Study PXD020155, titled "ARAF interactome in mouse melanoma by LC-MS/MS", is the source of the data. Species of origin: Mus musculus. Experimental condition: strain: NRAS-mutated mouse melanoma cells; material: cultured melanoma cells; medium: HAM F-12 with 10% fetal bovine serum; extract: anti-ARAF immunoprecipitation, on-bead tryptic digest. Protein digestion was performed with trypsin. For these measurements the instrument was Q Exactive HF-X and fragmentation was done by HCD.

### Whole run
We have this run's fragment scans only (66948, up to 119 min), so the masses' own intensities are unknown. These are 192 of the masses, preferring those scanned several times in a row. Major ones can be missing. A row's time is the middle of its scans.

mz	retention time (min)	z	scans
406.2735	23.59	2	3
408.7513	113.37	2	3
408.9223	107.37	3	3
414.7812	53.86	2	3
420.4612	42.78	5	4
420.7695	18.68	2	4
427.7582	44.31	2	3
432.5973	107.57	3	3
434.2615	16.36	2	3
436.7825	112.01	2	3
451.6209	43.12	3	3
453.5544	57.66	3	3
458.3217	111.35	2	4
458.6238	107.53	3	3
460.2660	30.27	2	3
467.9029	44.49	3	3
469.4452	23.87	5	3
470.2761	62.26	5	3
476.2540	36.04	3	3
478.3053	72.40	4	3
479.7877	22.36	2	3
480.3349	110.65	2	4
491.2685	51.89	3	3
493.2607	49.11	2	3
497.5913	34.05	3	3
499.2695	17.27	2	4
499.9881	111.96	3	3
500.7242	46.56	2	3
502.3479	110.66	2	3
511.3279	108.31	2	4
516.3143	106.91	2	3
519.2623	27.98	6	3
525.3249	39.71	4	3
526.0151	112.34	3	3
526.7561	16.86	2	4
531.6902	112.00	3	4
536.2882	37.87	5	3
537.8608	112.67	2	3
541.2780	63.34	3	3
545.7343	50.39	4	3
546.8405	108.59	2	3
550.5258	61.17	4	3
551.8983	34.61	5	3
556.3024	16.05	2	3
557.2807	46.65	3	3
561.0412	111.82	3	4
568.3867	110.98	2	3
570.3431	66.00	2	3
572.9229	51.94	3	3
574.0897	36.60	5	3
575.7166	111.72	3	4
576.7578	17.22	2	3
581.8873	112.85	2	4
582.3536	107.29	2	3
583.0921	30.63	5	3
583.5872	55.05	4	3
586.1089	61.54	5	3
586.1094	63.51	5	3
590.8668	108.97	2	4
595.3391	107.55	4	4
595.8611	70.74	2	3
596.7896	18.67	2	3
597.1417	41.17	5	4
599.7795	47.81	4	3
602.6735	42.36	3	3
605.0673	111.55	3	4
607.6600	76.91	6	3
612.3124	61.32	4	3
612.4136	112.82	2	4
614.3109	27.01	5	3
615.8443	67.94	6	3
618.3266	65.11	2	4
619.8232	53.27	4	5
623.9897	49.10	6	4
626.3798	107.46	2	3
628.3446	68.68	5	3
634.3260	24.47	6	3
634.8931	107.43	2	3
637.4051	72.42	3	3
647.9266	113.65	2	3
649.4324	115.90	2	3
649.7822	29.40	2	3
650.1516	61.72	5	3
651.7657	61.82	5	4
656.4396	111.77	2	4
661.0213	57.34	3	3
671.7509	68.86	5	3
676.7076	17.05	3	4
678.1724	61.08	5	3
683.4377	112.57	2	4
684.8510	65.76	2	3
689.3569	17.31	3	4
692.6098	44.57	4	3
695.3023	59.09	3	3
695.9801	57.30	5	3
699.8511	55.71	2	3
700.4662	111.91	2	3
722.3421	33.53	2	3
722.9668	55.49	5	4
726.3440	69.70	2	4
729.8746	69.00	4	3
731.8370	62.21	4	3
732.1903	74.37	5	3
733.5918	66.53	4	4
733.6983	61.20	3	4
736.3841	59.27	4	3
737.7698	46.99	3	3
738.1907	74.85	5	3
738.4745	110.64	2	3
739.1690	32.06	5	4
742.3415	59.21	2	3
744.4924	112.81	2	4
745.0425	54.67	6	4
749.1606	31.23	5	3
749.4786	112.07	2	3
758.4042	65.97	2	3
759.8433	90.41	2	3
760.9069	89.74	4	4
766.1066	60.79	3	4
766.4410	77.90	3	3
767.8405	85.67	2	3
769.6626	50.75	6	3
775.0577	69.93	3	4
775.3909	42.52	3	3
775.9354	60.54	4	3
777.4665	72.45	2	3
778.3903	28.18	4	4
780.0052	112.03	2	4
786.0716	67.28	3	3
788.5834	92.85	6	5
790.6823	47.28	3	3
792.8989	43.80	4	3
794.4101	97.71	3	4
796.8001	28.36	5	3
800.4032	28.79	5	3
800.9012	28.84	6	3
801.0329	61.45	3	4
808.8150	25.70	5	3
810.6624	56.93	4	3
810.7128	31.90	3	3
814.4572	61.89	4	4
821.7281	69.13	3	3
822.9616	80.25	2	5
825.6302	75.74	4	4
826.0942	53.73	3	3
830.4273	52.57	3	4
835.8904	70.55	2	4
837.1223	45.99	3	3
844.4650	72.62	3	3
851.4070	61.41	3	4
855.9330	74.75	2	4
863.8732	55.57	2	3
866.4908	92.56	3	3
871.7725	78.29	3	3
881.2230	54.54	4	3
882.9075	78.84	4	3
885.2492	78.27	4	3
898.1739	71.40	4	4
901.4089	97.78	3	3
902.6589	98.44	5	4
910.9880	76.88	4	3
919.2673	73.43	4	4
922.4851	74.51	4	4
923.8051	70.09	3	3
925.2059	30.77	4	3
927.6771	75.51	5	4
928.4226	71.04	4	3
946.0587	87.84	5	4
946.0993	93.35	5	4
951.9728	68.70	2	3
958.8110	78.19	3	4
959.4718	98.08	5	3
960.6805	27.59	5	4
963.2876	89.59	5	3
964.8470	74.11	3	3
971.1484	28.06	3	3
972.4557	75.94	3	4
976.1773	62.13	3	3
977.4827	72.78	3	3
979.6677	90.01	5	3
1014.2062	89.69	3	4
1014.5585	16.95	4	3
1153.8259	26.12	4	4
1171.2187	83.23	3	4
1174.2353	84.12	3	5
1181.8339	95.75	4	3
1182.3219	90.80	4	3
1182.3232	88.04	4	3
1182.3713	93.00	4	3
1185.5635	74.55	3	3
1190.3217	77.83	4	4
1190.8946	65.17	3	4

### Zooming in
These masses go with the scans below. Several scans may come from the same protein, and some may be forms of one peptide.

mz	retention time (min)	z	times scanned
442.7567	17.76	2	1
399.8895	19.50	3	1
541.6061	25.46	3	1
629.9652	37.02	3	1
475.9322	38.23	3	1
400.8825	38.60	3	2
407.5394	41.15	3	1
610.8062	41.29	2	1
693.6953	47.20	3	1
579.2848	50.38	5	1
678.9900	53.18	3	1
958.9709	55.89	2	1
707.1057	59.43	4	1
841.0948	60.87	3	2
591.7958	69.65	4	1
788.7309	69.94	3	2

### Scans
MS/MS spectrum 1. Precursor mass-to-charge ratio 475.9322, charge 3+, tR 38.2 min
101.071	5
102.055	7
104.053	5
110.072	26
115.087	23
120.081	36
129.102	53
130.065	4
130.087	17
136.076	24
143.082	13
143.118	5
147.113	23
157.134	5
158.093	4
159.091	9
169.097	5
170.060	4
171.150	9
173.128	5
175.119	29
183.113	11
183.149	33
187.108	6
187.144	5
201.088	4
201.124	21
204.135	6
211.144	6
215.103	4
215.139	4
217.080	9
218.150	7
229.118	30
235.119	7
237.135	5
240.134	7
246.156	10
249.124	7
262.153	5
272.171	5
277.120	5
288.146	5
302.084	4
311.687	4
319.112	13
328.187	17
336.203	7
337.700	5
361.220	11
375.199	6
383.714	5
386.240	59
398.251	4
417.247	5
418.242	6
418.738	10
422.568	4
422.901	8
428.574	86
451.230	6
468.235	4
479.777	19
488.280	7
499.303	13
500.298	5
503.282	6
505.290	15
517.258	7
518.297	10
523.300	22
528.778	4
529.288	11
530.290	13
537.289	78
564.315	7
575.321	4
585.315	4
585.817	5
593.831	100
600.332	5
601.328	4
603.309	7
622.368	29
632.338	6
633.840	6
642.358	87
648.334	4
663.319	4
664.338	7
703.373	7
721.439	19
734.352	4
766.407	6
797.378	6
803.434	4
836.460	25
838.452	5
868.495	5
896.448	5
First choice: AAPIDRVGQTIER
Reliability: 0.99
Labelled peaks:
593.83 → y10++
642.36 → y11++
428.57 → y11+++
537.29 → y9++
175.12 → y1
115.09 → a2
479.78 → y8++
143.08 → b2
518.30 → y4
240.13 → b3
102.06 → E immonium
703.37 → y6
633.84 → y11-NH3++
417.25 → y3
101.07 → Q immonium
585.82 → y10-NH3++ isotope
528.78 → y9-NH3++
158.09 → y1-NH3
585.32 → y10-NH3++

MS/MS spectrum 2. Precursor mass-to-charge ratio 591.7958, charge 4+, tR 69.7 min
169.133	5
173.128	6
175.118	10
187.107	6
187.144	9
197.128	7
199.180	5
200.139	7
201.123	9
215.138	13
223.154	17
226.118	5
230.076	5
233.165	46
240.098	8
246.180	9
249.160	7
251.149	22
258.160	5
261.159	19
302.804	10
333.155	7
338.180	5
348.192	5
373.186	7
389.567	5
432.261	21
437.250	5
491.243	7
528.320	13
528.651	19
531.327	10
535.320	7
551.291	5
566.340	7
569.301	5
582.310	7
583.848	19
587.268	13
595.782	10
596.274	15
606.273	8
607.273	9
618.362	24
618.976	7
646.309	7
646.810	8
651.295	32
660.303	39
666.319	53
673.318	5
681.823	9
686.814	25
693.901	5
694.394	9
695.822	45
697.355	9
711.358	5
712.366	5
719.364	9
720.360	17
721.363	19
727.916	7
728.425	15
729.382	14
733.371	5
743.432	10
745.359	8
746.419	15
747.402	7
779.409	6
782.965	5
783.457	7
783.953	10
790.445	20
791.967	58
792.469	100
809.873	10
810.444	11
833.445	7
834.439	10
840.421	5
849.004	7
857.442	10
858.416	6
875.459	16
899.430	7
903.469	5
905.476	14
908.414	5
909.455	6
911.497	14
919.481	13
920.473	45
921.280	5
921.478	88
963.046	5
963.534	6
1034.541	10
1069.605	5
First choice: ELESFRHYEQAVEQSVWVK
Reliability: 0.99
Labelled peaks:
695.82 → b11++
660.30 → b10++
651.30 → b10-H2O++
686.81 → b11-H2O++
618.36 → y5
432.26 → y3
875.46 → y7
596.27 → b9++
746.42 → y6
729.38 → y6-NH3
215.14 → a2
587.27 → b9-H2O++
857.44 → y7-H2O
809.87 → b13++
531.33 → y4
246.18 → y2
745.36 → b12++
606.27 → b5
899.43 → b7
373.19 → internal SVW
733.37 → y12++
908.41 → b15-H2O++

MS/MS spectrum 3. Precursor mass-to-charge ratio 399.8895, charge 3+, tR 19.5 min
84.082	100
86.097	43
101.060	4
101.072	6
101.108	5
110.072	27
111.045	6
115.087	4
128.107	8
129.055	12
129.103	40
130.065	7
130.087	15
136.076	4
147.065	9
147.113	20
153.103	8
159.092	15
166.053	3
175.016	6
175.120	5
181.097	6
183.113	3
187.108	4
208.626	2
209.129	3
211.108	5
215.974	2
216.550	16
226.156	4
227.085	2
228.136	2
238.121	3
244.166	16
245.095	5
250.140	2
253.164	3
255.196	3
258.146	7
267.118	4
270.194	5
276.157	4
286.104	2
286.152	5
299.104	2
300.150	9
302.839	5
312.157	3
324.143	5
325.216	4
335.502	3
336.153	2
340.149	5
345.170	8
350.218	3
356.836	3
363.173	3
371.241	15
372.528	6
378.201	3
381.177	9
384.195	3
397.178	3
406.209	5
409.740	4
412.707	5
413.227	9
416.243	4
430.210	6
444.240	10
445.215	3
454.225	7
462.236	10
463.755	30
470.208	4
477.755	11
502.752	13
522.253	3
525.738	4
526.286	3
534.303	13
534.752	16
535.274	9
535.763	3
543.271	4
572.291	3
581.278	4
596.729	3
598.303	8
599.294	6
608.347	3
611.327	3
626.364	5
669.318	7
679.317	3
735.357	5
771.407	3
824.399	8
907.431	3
First choice: RMGVQPREPK
Reliability: 0.90
Labelled peaks:
84.08 → K-NH3 immonium
129.10 → y1-H2O
147.11 → y1
244.17 → y2
130.09 → y1-NH3
477.76 → b8++
444.24 → b4
413.23 → b7++
345.17 → b3
101.07 → Q immonium
101.11 → K immonium
626.36 → y5
416.24 → a4
187.11 → y3++
526.29 → b9++
608.35 → y5-H2O
572.29 → b5
Probable second peptide in the scan: KPM[Oxidation]GPAHWEK (3+), giving b2 226.16, y2 276.16, b4 430.21, y3 462.24, b6 598.30, y4 599.29, b7 735.36

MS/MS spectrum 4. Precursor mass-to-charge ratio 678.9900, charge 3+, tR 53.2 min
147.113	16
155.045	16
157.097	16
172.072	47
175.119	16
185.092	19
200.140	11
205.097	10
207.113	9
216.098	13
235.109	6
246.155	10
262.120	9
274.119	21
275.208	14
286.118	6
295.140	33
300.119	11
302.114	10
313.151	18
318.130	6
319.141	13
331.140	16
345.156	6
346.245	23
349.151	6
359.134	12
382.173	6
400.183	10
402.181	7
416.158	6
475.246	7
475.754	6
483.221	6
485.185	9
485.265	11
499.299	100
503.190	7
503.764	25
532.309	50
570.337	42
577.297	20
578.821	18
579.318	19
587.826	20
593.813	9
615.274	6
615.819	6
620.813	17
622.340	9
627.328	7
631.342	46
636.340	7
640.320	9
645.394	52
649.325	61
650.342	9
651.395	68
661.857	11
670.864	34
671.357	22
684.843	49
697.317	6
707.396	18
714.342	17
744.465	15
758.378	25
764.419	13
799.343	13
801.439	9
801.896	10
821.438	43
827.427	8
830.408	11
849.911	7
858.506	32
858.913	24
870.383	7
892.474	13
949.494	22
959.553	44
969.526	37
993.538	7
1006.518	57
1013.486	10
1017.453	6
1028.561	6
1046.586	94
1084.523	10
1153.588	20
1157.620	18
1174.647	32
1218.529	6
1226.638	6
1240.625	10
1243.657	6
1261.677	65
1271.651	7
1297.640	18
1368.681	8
First choice: GNFGGSFAGSFGGAGGHAPGVAR
Reliability: 0.99
Labelled peaks:
499.30 → y5
649.33 → y15++
1006.52 → y12
684.84 → y16++
172.07 → b2
821.44 → y9
570.34 → y6
758.38 → y17++
503.76 → y12++
858.91 → y20++
949.49 → y11
577.30 → y13++
1153.59 → y13
1297.64 → y15
707.40 → y7
620.81 → y14++
155.05 → b2-NH3
175.12 → y1
319.14 → b3
216.10 → internal AGS
892.47 → y10
764.42 → y8
359.13 → b4-NH3
830.41 → y19++
801.90 → y18++
246.16 → y2
302.11 → b3-NH3
1240.63 → y14
262.12 → internal FGG
640.32 → y15-H2O++
1368.68 → y16
849.91 → y20-H2O++
503.19 → b6-NH3
416.16 → b5-NH3
349.15 → internal FGGS

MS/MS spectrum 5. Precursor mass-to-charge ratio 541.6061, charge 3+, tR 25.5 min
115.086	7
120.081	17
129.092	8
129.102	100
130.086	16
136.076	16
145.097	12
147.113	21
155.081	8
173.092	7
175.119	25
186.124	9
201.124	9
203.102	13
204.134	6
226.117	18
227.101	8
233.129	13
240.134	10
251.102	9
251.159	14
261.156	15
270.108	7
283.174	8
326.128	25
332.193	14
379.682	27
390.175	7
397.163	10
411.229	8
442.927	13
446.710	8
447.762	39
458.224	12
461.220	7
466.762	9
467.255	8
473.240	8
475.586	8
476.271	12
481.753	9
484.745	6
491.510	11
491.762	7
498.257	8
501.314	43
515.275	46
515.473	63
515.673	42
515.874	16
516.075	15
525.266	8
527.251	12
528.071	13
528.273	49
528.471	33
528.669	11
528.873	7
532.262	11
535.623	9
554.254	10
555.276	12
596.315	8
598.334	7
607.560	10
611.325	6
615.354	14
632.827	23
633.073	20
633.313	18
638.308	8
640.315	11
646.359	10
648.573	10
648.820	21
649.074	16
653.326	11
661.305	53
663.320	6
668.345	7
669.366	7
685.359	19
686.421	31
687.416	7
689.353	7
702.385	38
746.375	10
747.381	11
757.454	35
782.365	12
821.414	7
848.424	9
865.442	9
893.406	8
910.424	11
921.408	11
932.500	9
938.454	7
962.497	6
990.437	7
First choice: GGNRFEPYSNPTKR
Reliability: 0.99
Labelled peaks:
661.31 → b6
501.31 → y4
702.39 → y6
379.68 → b7++
175.12 → y1
685.36 → y6-NH3
120.08 → F immonium
136.08 → Y immonium
615.35 → y5
251.16 → y4++
532.26 → b5
921.41 → b8
746.38 → y12-NH3++
481.75 → y8++
865.44 → y7
848.42 → y7-NH3
473.24 → y8-NH3++
598.33 → y5-NH3
689.35 → y11-NH3++
461.22 → b8++
990.44 → b9-H2O
962.50 → y8

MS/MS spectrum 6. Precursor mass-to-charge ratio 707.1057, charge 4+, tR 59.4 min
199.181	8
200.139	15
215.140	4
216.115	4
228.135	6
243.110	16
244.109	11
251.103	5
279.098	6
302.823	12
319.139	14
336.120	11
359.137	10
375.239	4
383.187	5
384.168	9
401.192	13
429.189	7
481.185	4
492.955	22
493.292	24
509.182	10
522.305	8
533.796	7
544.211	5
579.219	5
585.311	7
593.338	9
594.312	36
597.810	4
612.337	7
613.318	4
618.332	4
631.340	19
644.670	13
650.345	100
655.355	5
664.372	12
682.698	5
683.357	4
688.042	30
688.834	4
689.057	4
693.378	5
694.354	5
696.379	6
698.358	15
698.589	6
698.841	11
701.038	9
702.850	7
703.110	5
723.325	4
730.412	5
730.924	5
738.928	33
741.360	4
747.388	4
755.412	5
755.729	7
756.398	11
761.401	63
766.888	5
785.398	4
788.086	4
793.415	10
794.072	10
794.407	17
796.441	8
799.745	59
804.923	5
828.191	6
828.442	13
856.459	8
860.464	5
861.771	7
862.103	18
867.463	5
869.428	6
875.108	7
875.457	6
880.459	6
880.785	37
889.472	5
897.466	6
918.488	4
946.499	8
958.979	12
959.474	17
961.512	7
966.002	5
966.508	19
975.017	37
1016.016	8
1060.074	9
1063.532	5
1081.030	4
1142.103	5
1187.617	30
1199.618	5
First choice: GQGWDYGIGGGWDHISVRANATRVPR
Reliability: 0.90
Labelled peaks:
650.35 → y18+++
761.40 → y21+++
799.75 → y22+++
880.79 → y24+++
975.02 → y18++
738.93 → y13++
688.04 → y19+++
493.29 → y13+++ isotope
492.96 → y13+++
966.51 → y18-NH3++
631.34 → y17+++
862.10 → y23+++ isotope
243.11 → b3
401.19 → a4
336.12 → internal DYG
244.11 → internal GW
359.14 → internal GWD
1060.07 → y20++
946.50 → y17++
796.44 → y14++
429.19 → b4
861.77 → y23+++
612.34 → y16+++
702.85 → precursor-NH3++++
228.14 → internal GIG
279.10 → internal DY
251.10 → internal DY-CO
730.41 → y13-NH3++
889.47 → y15++
966.00 → y18-H2O++
544.21 → b5
216.12 → internal GW-CO

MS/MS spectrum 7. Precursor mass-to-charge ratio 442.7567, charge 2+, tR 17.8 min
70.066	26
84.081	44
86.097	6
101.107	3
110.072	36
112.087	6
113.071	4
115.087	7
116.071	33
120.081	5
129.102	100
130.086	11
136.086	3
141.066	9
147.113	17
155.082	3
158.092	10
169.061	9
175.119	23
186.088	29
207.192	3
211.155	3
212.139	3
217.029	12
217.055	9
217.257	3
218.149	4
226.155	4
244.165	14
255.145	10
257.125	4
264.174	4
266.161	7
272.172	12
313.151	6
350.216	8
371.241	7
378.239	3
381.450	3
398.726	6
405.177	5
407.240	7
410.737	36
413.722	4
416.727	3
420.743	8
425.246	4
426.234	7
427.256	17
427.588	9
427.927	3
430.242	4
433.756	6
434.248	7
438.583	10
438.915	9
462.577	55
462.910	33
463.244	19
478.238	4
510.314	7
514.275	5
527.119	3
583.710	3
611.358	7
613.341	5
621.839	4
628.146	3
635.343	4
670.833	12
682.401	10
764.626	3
First choice: ANATRVPR
Reliability: 0.99
Labelled peaks:
186.09 → b2
70.07 → P immonium
175.12 → y1
272.17 → y2
682.40 → y6-NH3
158.09 → a2
255.15 → y2-NH3
169.06 → b2-NH3
350.22 → y6++
371.24 → y3
434.25 → precursor-NH3++
510.31 → y4-NH3
611.36 → y5-NH3
407.24 → y7++
112.09 → R-NH3 immonium
398.73 → y7-NH3++
433.76 → precursor-H2O++
514.28 → b5
613.34 → b6
257.13 → b3
264.17 → y4++

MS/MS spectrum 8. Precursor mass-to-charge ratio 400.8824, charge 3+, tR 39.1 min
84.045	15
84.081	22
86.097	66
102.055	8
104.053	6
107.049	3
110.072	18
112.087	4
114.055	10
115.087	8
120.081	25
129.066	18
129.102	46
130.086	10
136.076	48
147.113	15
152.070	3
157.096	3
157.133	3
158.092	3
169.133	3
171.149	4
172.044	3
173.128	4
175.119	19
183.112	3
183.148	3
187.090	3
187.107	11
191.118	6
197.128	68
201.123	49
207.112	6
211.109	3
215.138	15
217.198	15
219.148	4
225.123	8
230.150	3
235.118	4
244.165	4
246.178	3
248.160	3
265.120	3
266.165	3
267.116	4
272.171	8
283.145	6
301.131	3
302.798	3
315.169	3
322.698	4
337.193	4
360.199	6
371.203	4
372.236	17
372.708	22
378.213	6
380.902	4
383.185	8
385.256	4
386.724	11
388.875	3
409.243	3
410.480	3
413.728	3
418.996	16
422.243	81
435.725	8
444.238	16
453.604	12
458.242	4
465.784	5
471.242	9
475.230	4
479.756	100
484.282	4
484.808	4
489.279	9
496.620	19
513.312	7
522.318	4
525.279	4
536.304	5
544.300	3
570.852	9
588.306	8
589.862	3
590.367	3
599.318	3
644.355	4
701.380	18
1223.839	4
First choice: EIDVRIDRNA
Reliability: 0.50
Other possibilities: EIDVRLDRNA, 0.50
Labelled peaks (first sequence):
479.76 → y8++
422.24 → y7++
86.10 → L/I immonium
372.71 → y6++
84.05 → E-H2O immonium
215.14 → a2
471.24 → y8-NH3++
588.31 → y5
225.12 → b2-H2O
102.06 → a1
360.20 → y3
536.30 → y9++
475.23 → y4
371.20 → internal DVR
112.09 → R-NH3 immonium
413.73 → y7-NH3++

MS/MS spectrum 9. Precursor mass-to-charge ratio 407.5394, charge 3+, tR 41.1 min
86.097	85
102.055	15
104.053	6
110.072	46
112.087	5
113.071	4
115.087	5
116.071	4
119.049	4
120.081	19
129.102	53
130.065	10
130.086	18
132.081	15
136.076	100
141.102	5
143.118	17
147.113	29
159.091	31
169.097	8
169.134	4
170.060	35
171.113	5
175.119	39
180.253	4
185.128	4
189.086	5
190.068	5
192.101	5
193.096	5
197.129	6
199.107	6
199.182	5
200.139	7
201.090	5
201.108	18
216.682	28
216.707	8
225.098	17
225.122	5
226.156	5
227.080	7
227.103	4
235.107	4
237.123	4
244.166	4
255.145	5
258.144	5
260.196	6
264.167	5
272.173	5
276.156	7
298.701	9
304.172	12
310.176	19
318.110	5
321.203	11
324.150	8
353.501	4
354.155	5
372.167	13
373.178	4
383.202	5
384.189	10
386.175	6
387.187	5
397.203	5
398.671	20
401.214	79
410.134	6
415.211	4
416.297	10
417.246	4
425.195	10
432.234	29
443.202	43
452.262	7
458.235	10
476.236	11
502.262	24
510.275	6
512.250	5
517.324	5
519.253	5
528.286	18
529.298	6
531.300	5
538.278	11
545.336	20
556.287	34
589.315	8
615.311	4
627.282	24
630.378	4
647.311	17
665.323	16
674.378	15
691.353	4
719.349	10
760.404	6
First choice: HSFALYTPER
Reliability: 0.99
Labelled peaks:
136.08 → Y immonium
86.10 → L/I immonium
401.21 → y3
110.07 → H immonium
443.20 → b4
175.12 → y1
556.29 → b5
502.26 → y4
120.08 → F immonium
201.11 → y3++
225.10 → b2
647.31 → y5-H2O
665.32 → y5
102.06 → E immonium
372.17 → b3
538.28 → b5-H2O
384.19 → y3-NH3
719.35 → b6
425.20 → b4-H2O
199.11 → internal TP
760.40 → y6-H2O
171.11 → internal TP-CO
383.20 → y3-H2O
112.09 → R-NH3 immonium
354.16 → b3-H2O
235.11 → internal SF
227.10 → internal PE
185.13 → internal AL
691.35 → a6
415.21 → a4

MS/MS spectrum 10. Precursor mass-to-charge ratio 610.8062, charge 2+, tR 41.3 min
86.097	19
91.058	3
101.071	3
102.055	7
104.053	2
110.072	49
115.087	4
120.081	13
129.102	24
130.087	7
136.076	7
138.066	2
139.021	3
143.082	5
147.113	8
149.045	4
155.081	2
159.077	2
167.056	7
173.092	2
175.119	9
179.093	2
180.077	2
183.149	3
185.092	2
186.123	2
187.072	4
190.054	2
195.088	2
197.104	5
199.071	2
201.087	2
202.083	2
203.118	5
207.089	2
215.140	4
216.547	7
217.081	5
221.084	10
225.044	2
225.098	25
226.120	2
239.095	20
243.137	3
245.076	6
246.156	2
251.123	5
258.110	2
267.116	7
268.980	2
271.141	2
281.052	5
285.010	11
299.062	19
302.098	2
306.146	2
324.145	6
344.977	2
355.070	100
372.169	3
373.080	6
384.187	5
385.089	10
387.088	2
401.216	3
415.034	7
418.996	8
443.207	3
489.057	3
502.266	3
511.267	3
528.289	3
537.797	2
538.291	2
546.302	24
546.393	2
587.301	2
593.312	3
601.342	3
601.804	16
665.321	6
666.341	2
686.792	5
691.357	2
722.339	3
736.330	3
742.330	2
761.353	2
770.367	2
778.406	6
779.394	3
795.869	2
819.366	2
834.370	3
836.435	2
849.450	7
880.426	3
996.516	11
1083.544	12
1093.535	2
The same neutral mass as scan 9, in a different charge state and at about the same time. Shared peaks include that scan's b2, b3, b4, y1, y3, y4 and y5.
First choice: HSFALYTPER
Reliability: 0.99
Labelled peaks:
110.07 → H immonium
225.10 → b2
86.10 → L/I immonium
601.80 → precursor-H2O++
120.08 → F immonium
1083.54 → y9
996.52 → y8
175.12 → y1
849.45 → y7
136.08 → Y immonium
102.06 → E immonium
665.32 → y5
778.41 → y6
384.19 → y3-NH3
197.10 → a2
401.22 → y3
443.21 → b4
502.27 → y4
372.17 → b3
207.09 → b2-H2O
306.15 → internal SFA

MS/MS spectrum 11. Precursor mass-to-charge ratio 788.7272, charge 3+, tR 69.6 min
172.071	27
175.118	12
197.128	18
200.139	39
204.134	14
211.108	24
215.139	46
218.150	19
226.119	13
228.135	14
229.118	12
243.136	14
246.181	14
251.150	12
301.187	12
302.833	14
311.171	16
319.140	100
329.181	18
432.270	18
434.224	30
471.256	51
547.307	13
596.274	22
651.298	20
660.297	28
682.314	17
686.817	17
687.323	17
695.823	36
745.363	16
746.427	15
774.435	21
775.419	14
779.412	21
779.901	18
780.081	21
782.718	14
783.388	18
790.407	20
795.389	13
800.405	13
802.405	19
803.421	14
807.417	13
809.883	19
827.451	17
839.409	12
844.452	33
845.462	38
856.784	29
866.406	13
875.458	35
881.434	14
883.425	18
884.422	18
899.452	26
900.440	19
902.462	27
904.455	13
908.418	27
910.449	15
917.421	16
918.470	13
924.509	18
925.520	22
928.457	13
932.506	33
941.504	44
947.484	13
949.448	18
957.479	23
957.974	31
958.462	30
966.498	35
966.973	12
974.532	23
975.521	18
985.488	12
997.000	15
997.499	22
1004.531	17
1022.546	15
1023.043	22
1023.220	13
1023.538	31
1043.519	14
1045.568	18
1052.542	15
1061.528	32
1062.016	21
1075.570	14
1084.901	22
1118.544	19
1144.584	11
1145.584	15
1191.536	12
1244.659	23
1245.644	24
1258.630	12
The same neutral mass as scan 2, at another charge and at about the same time. Shared peaks include scan 2's b9++, b10++, b11++, b12++, b13++, y2, y6 and y7.
First choice: ELESFRHYEQAVEQSVWVK
Reliability: 0.99
Labelled peaks:
215.14 → a2
695.82 → b11++
875.46 → y7
1061.53 → y17++
958.46 → b16-NH3++
660.30 → b10++
908.42 → b15-H2O++
899.45 → b7
974.53 → y8
997.50 → y16++ isotope
596.27 → b9++
651.30 → b10-H2O++
809.88 → b13++
1045.57 → y9
687.32 → b11-NH3++
686.82 → b11-H2O++
917.42 → b15++
745.36 → b12++
997.00 → y16++
746.43 → y6
246.18 → y2
243.14 → b2
881.43 → b7-H2O
782.72 → precursor-H2O+++
1191.54 → b9
966.97 → b16++

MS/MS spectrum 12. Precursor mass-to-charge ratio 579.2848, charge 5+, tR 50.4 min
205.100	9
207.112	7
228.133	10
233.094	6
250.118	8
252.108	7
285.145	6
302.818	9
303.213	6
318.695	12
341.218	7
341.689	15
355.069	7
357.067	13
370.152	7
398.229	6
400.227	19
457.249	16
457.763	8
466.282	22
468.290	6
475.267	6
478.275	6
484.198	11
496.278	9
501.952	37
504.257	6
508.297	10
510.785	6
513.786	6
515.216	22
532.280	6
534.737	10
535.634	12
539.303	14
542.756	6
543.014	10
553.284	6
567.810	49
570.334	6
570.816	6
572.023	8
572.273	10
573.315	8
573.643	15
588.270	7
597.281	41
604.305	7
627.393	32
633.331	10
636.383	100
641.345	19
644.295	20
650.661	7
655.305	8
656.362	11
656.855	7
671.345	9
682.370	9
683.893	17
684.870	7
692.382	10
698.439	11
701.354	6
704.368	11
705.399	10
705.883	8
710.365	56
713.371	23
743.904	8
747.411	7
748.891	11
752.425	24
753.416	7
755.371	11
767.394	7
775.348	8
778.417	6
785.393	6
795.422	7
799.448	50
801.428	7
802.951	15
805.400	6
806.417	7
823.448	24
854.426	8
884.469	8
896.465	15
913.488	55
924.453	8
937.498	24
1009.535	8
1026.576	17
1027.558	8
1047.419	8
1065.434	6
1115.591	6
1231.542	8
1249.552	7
First choice: AIEMERGNFGGSFAGSFGGAGGHAPGVARK
Reliability: 0.90
Labelled peaks:
567.81 → y13++
627.39 → y6
713.37 → y16++
641.35 → y14++
539.30 → y12++
704.37 → y16-H2O++
698.44 → y7
748.89 → y17++
1231.54 → b12-H2O
684.87 → y15++
1249.55 → b12
475.27 → y10++
510.79 → y11++
303.21 → y2
Probable second peptide in the scan: MTHNLLLNYGLYRK (3+), giving b2 233.09, b3 370.15, b4 484.20, b5 597.28, y5 636.38, b6 710.37, y6 799.45, b7 823.45, y7 913.49, b8 937.50, y8 1026.58

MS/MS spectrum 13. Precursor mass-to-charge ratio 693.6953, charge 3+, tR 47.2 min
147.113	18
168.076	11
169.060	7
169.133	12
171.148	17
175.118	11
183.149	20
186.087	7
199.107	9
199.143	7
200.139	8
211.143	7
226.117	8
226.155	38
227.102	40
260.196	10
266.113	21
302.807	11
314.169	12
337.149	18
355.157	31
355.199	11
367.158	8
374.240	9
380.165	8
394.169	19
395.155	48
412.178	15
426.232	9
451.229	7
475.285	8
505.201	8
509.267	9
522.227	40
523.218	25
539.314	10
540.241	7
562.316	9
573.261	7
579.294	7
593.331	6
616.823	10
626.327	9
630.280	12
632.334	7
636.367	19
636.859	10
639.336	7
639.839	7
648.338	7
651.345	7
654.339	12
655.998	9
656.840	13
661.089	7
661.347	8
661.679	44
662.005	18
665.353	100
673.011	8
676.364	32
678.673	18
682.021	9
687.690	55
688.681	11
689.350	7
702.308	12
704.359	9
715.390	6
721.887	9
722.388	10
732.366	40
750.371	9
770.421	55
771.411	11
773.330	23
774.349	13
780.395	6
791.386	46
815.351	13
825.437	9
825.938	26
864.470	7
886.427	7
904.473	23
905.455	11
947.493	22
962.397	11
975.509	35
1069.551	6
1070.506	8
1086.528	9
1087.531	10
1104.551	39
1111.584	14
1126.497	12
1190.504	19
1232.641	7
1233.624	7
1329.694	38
First choice: QGPEQPLPKEALDNSTNLK
Reliability: 0.99
Labelled peaks:
665.35 → y12++
687.69 → precursor-H2O+++
770.42 → y14++
395.16 → b4-NH3
791.39 → y7
227.10 → internal PE
522.23 → b5-H2O
732.37 → b7-H2O
1104.55 → b10
226.16 → internal PK
1329.69 → y12
975.51 → b9
676.36 → y6
355.16 → internal PEQ
825.94 → y15-NH3++
523.22 → b5-NH3
904.47 → y8
947.49 → y17++
266.11 → b3-NH3
183.15 → internal PL-CO
636.37 → internal PLPKEA
394.17 → b4-H2O
337.15 → internal PEQ-H2O
147.11 → y1
412.18 → b4
656.84 → y12-NH3++
774.35 → y7-NH3
314.17 → internal EAL
654.34 → internal PKEALD
355.20 → internal PKE
168.08 → b2-H2O
539.31 → internal PKEAL
616.82 → y11++
722.39 → y13++ isotope
260.20 → y2
1087.53 → b10-NH3
750.37 → b7
562.32 → y5
199.11 → internal PE-CO
1086.53 → y10-H2O
825.44 → y15-H2O++
374.24 → y3
426.23 → internal PKEA
721.89 → y13++
226.12 → internal QP
475.29 → y4
1232.64 → y11
540.24 → b5
211.14 → internal PL
169.06 → b2-NH3
186.09 → b2
579.29 → b11-H2O++

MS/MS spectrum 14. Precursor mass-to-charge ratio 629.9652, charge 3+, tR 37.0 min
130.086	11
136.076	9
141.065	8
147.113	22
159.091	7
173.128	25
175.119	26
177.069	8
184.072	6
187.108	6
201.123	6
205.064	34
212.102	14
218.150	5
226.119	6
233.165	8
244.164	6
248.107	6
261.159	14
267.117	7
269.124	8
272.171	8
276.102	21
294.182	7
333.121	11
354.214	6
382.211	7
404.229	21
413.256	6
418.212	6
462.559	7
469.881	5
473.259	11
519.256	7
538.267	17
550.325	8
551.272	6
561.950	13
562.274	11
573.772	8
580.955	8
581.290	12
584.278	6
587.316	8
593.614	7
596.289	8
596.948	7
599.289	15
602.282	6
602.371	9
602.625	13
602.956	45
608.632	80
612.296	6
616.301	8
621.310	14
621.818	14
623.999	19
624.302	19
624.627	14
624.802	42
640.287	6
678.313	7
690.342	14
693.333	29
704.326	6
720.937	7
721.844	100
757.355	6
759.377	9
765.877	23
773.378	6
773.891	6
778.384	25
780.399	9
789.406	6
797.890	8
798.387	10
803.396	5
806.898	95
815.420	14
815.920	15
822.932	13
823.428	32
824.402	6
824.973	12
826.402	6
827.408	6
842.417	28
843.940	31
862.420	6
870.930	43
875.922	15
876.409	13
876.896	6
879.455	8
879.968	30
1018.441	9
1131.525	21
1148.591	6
First choice: M[Oxidation]GAGLGHGMDRVGSEIER
Reliability: 0.99
Labelled peaks:
721.84 → y13++
806.90 → y15++
608.63 → precursor-CH4SO+++
870.93 → y17++
624.80 → y11++
205.06 → b2
693.33 → y12++
842.42 → y16++
175.12 → y1
778.38 → y14++
276.10 → b3
538.27 → y15+++
212.10 → b3-CH4SO
690.34 → y6
561.95 → y16+++
581.29 → y17+++ isotope
333.12 → b4
473.26 → y8++
798.39 → y15-NH3++
269.12 → b4-CH4SO
616.30 → y5-NH3
177.07 → a2
141.07 → b2-CH4SO
797.89 → y15-H2O++
580.96 → y17+++
596.29 → y10++
382.21 → b5-CH4SO
612.30 → a7
248.11 → a3
789.41 → y7
862.42 → y17-NH3++
640.29 → b7

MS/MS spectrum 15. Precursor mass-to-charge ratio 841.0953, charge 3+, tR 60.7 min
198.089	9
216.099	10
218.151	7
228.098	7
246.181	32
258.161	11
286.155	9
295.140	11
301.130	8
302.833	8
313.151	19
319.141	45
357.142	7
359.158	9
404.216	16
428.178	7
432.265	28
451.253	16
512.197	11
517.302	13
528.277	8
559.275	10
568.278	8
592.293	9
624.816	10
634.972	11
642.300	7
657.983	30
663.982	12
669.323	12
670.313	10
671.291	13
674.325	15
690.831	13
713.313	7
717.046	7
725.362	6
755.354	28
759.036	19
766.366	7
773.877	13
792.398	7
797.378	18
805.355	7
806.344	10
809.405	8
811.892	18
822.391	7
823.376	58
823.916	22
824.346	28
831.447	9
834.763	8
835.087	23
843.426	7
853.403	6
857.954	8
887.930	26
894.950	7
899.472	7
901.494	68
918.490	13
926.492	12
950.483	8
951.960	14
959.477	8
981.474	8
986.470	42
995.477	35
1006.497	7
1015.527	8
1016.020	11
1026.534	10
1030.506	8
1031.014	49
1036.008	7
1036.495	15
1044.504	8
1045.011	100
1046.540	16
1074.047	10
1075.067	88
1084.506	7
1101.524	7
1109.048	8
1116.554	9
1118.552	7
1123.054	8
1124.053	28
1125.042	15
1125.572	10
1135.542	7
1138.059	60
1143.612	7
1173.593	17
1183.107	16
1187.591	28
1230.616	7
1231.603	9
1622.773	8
First choice: RELESFRHYEQAVEQSVWVK selected as M+1
Reliability: 0.99
Labelled peaks:
1045.01 → b17++
1138.06 → b18++
986.47 → b16-H2O++
995.48 → b16++
246.18 → y2
1187.59 → b19++
432.27 → y3
887.93 → b14++
835.09 → precursor-NH3+++
1173.59 → y19-H2O++
674.33 → b10++
1036.50 → b17-NH3++
951.96 → b15++
918.49 → b7
773.88 → b12++
258.16 → a2
286.16 → b2
1109.05 → y18-H2O++
528.28 → b4
834.76 → precursor-H2O+++
1036.01 → b17-H2O++

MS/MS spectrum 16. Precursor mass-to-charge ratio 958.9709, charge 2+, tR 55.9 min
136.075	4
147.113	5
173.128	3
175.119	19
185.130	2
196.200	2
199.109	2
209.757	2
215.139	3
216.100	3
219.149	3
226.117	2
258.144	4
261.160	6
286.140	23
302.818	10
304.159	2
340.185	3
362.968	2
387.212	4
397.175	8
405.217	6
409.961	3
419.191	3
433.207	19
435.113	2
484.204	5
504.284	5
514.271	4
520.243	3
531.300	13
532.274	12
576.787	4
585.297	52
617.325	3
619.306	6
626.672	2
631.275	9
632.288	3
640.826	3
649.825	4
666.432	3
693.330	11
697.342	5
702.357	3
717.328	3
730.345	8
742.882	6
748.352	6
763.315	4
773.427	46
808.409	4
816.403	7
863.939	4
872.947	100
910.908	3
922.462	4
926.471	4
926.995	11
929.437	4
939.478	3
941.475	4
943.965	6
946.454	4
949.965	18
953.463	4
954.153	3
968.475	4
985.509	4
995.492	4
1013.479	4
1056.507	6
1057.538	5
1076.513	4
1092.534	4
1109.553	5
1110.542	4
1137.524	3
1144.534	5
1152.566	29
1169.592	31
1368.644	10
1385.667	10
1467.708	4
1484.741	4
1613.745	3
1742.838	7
First choice: GDIFVSEPSPDLEARER
Reliability: 0.99
Labelled peaks:
872.95 → y15++
585.30 → y10++
773.43 → y6
1169.59 → y10
1152.57 → y10-NH3
286.14 → b3
175.12 → y1
433.21 → b4
949.97 → precursor-H2O++
531.30 → y4
532.27 → b5
693.33 → y12++
1368.64 → b13-H2O
1385.67 → y12
730.35 → b7-H2O
816.40 → y14++
1742.84 → b16
748.35 → b7
742.88 → y13++
619.31 → b6
261.16 → internal IF
1144.53 → b11
504.28 → a5
258.14 → a3
985.51 → y8
863.94 → y15-H2O++
1467.71 → y13-NH3
968.48 → y8-NH3
1484.74 → y13
649.83 → y11++
576.79 → y10-NH3++
514.27 → b5-H2O
640.83 → y11-H2O++
304.16 → y2

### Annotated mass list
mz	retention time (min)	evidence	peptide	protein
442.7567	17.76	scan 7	ANATRVPR	Tecpr1
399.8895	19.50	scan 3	RMGVQPREPK	Tecpr1
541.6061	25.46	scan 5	GGNRFEPYSNPTKR	Hnrnpm
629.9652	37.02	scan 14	M[Oxidation]GAGLGHGMDRVGSEIER	Hnrnpm
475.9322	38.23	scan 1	AAPIDRVGQTIER	Hnrnpm
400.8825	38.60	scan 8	EIDVRIDRNA (I or L uncertain)	Hnrnpm (or a close relative)
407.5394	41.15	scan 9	HSFALYTPER	Tecpr1
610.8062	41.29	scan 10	HSFALYTPER	Tecpr1
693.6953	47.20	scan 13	QGPEQPLPKEALDNSTNLK	Tecpr1
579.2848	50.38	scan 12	AIEMERGNFGGSFAGSFGGAGGHAPGVARK	Hnrnpm
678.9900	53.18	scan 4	GNFGGSFAGSFGGAGGHAPGVAR	Hnrnpm
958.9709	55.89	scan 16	GDIFVSEPSPDLEARER	Tecpr1
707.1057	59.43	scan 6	GQGWDYGIGGGWDHISVRANATRVPR	Tecpr1
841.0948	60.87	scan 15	RELESFRHYEQAVEQSVWVK selected as M+1	Tecpr1
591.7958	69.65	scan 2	ELESFRHYEQAVEQSVWVK	Tecpr1
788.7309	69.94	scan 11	ELESFRHYEQAVEQSVWVK	Tecpr1

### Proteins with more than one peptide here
- Scans 1, 4, 5, 8, 12 and 14: 6 peptides of Heterogeneous nuclear ribonucleoprotein M (Hnrnpm, Q9D0E1). These scans cover residues 56-69, 418-435, 497-509, 621-650 and 720-729 of its 729 residues. 1 of the peptides could also come from a close relative.
- Scans 2, 3, 6, 7, 9, 10, 11, 13, 15 and 16: 8 peptides of Tectonin beta-propeller repeat-containing protein 1 (Tecpr1, Q80VP0). These scans cover residues 424-442, 597-616, 684-693, 743-759 and 1115-1150 of its 1166 residues.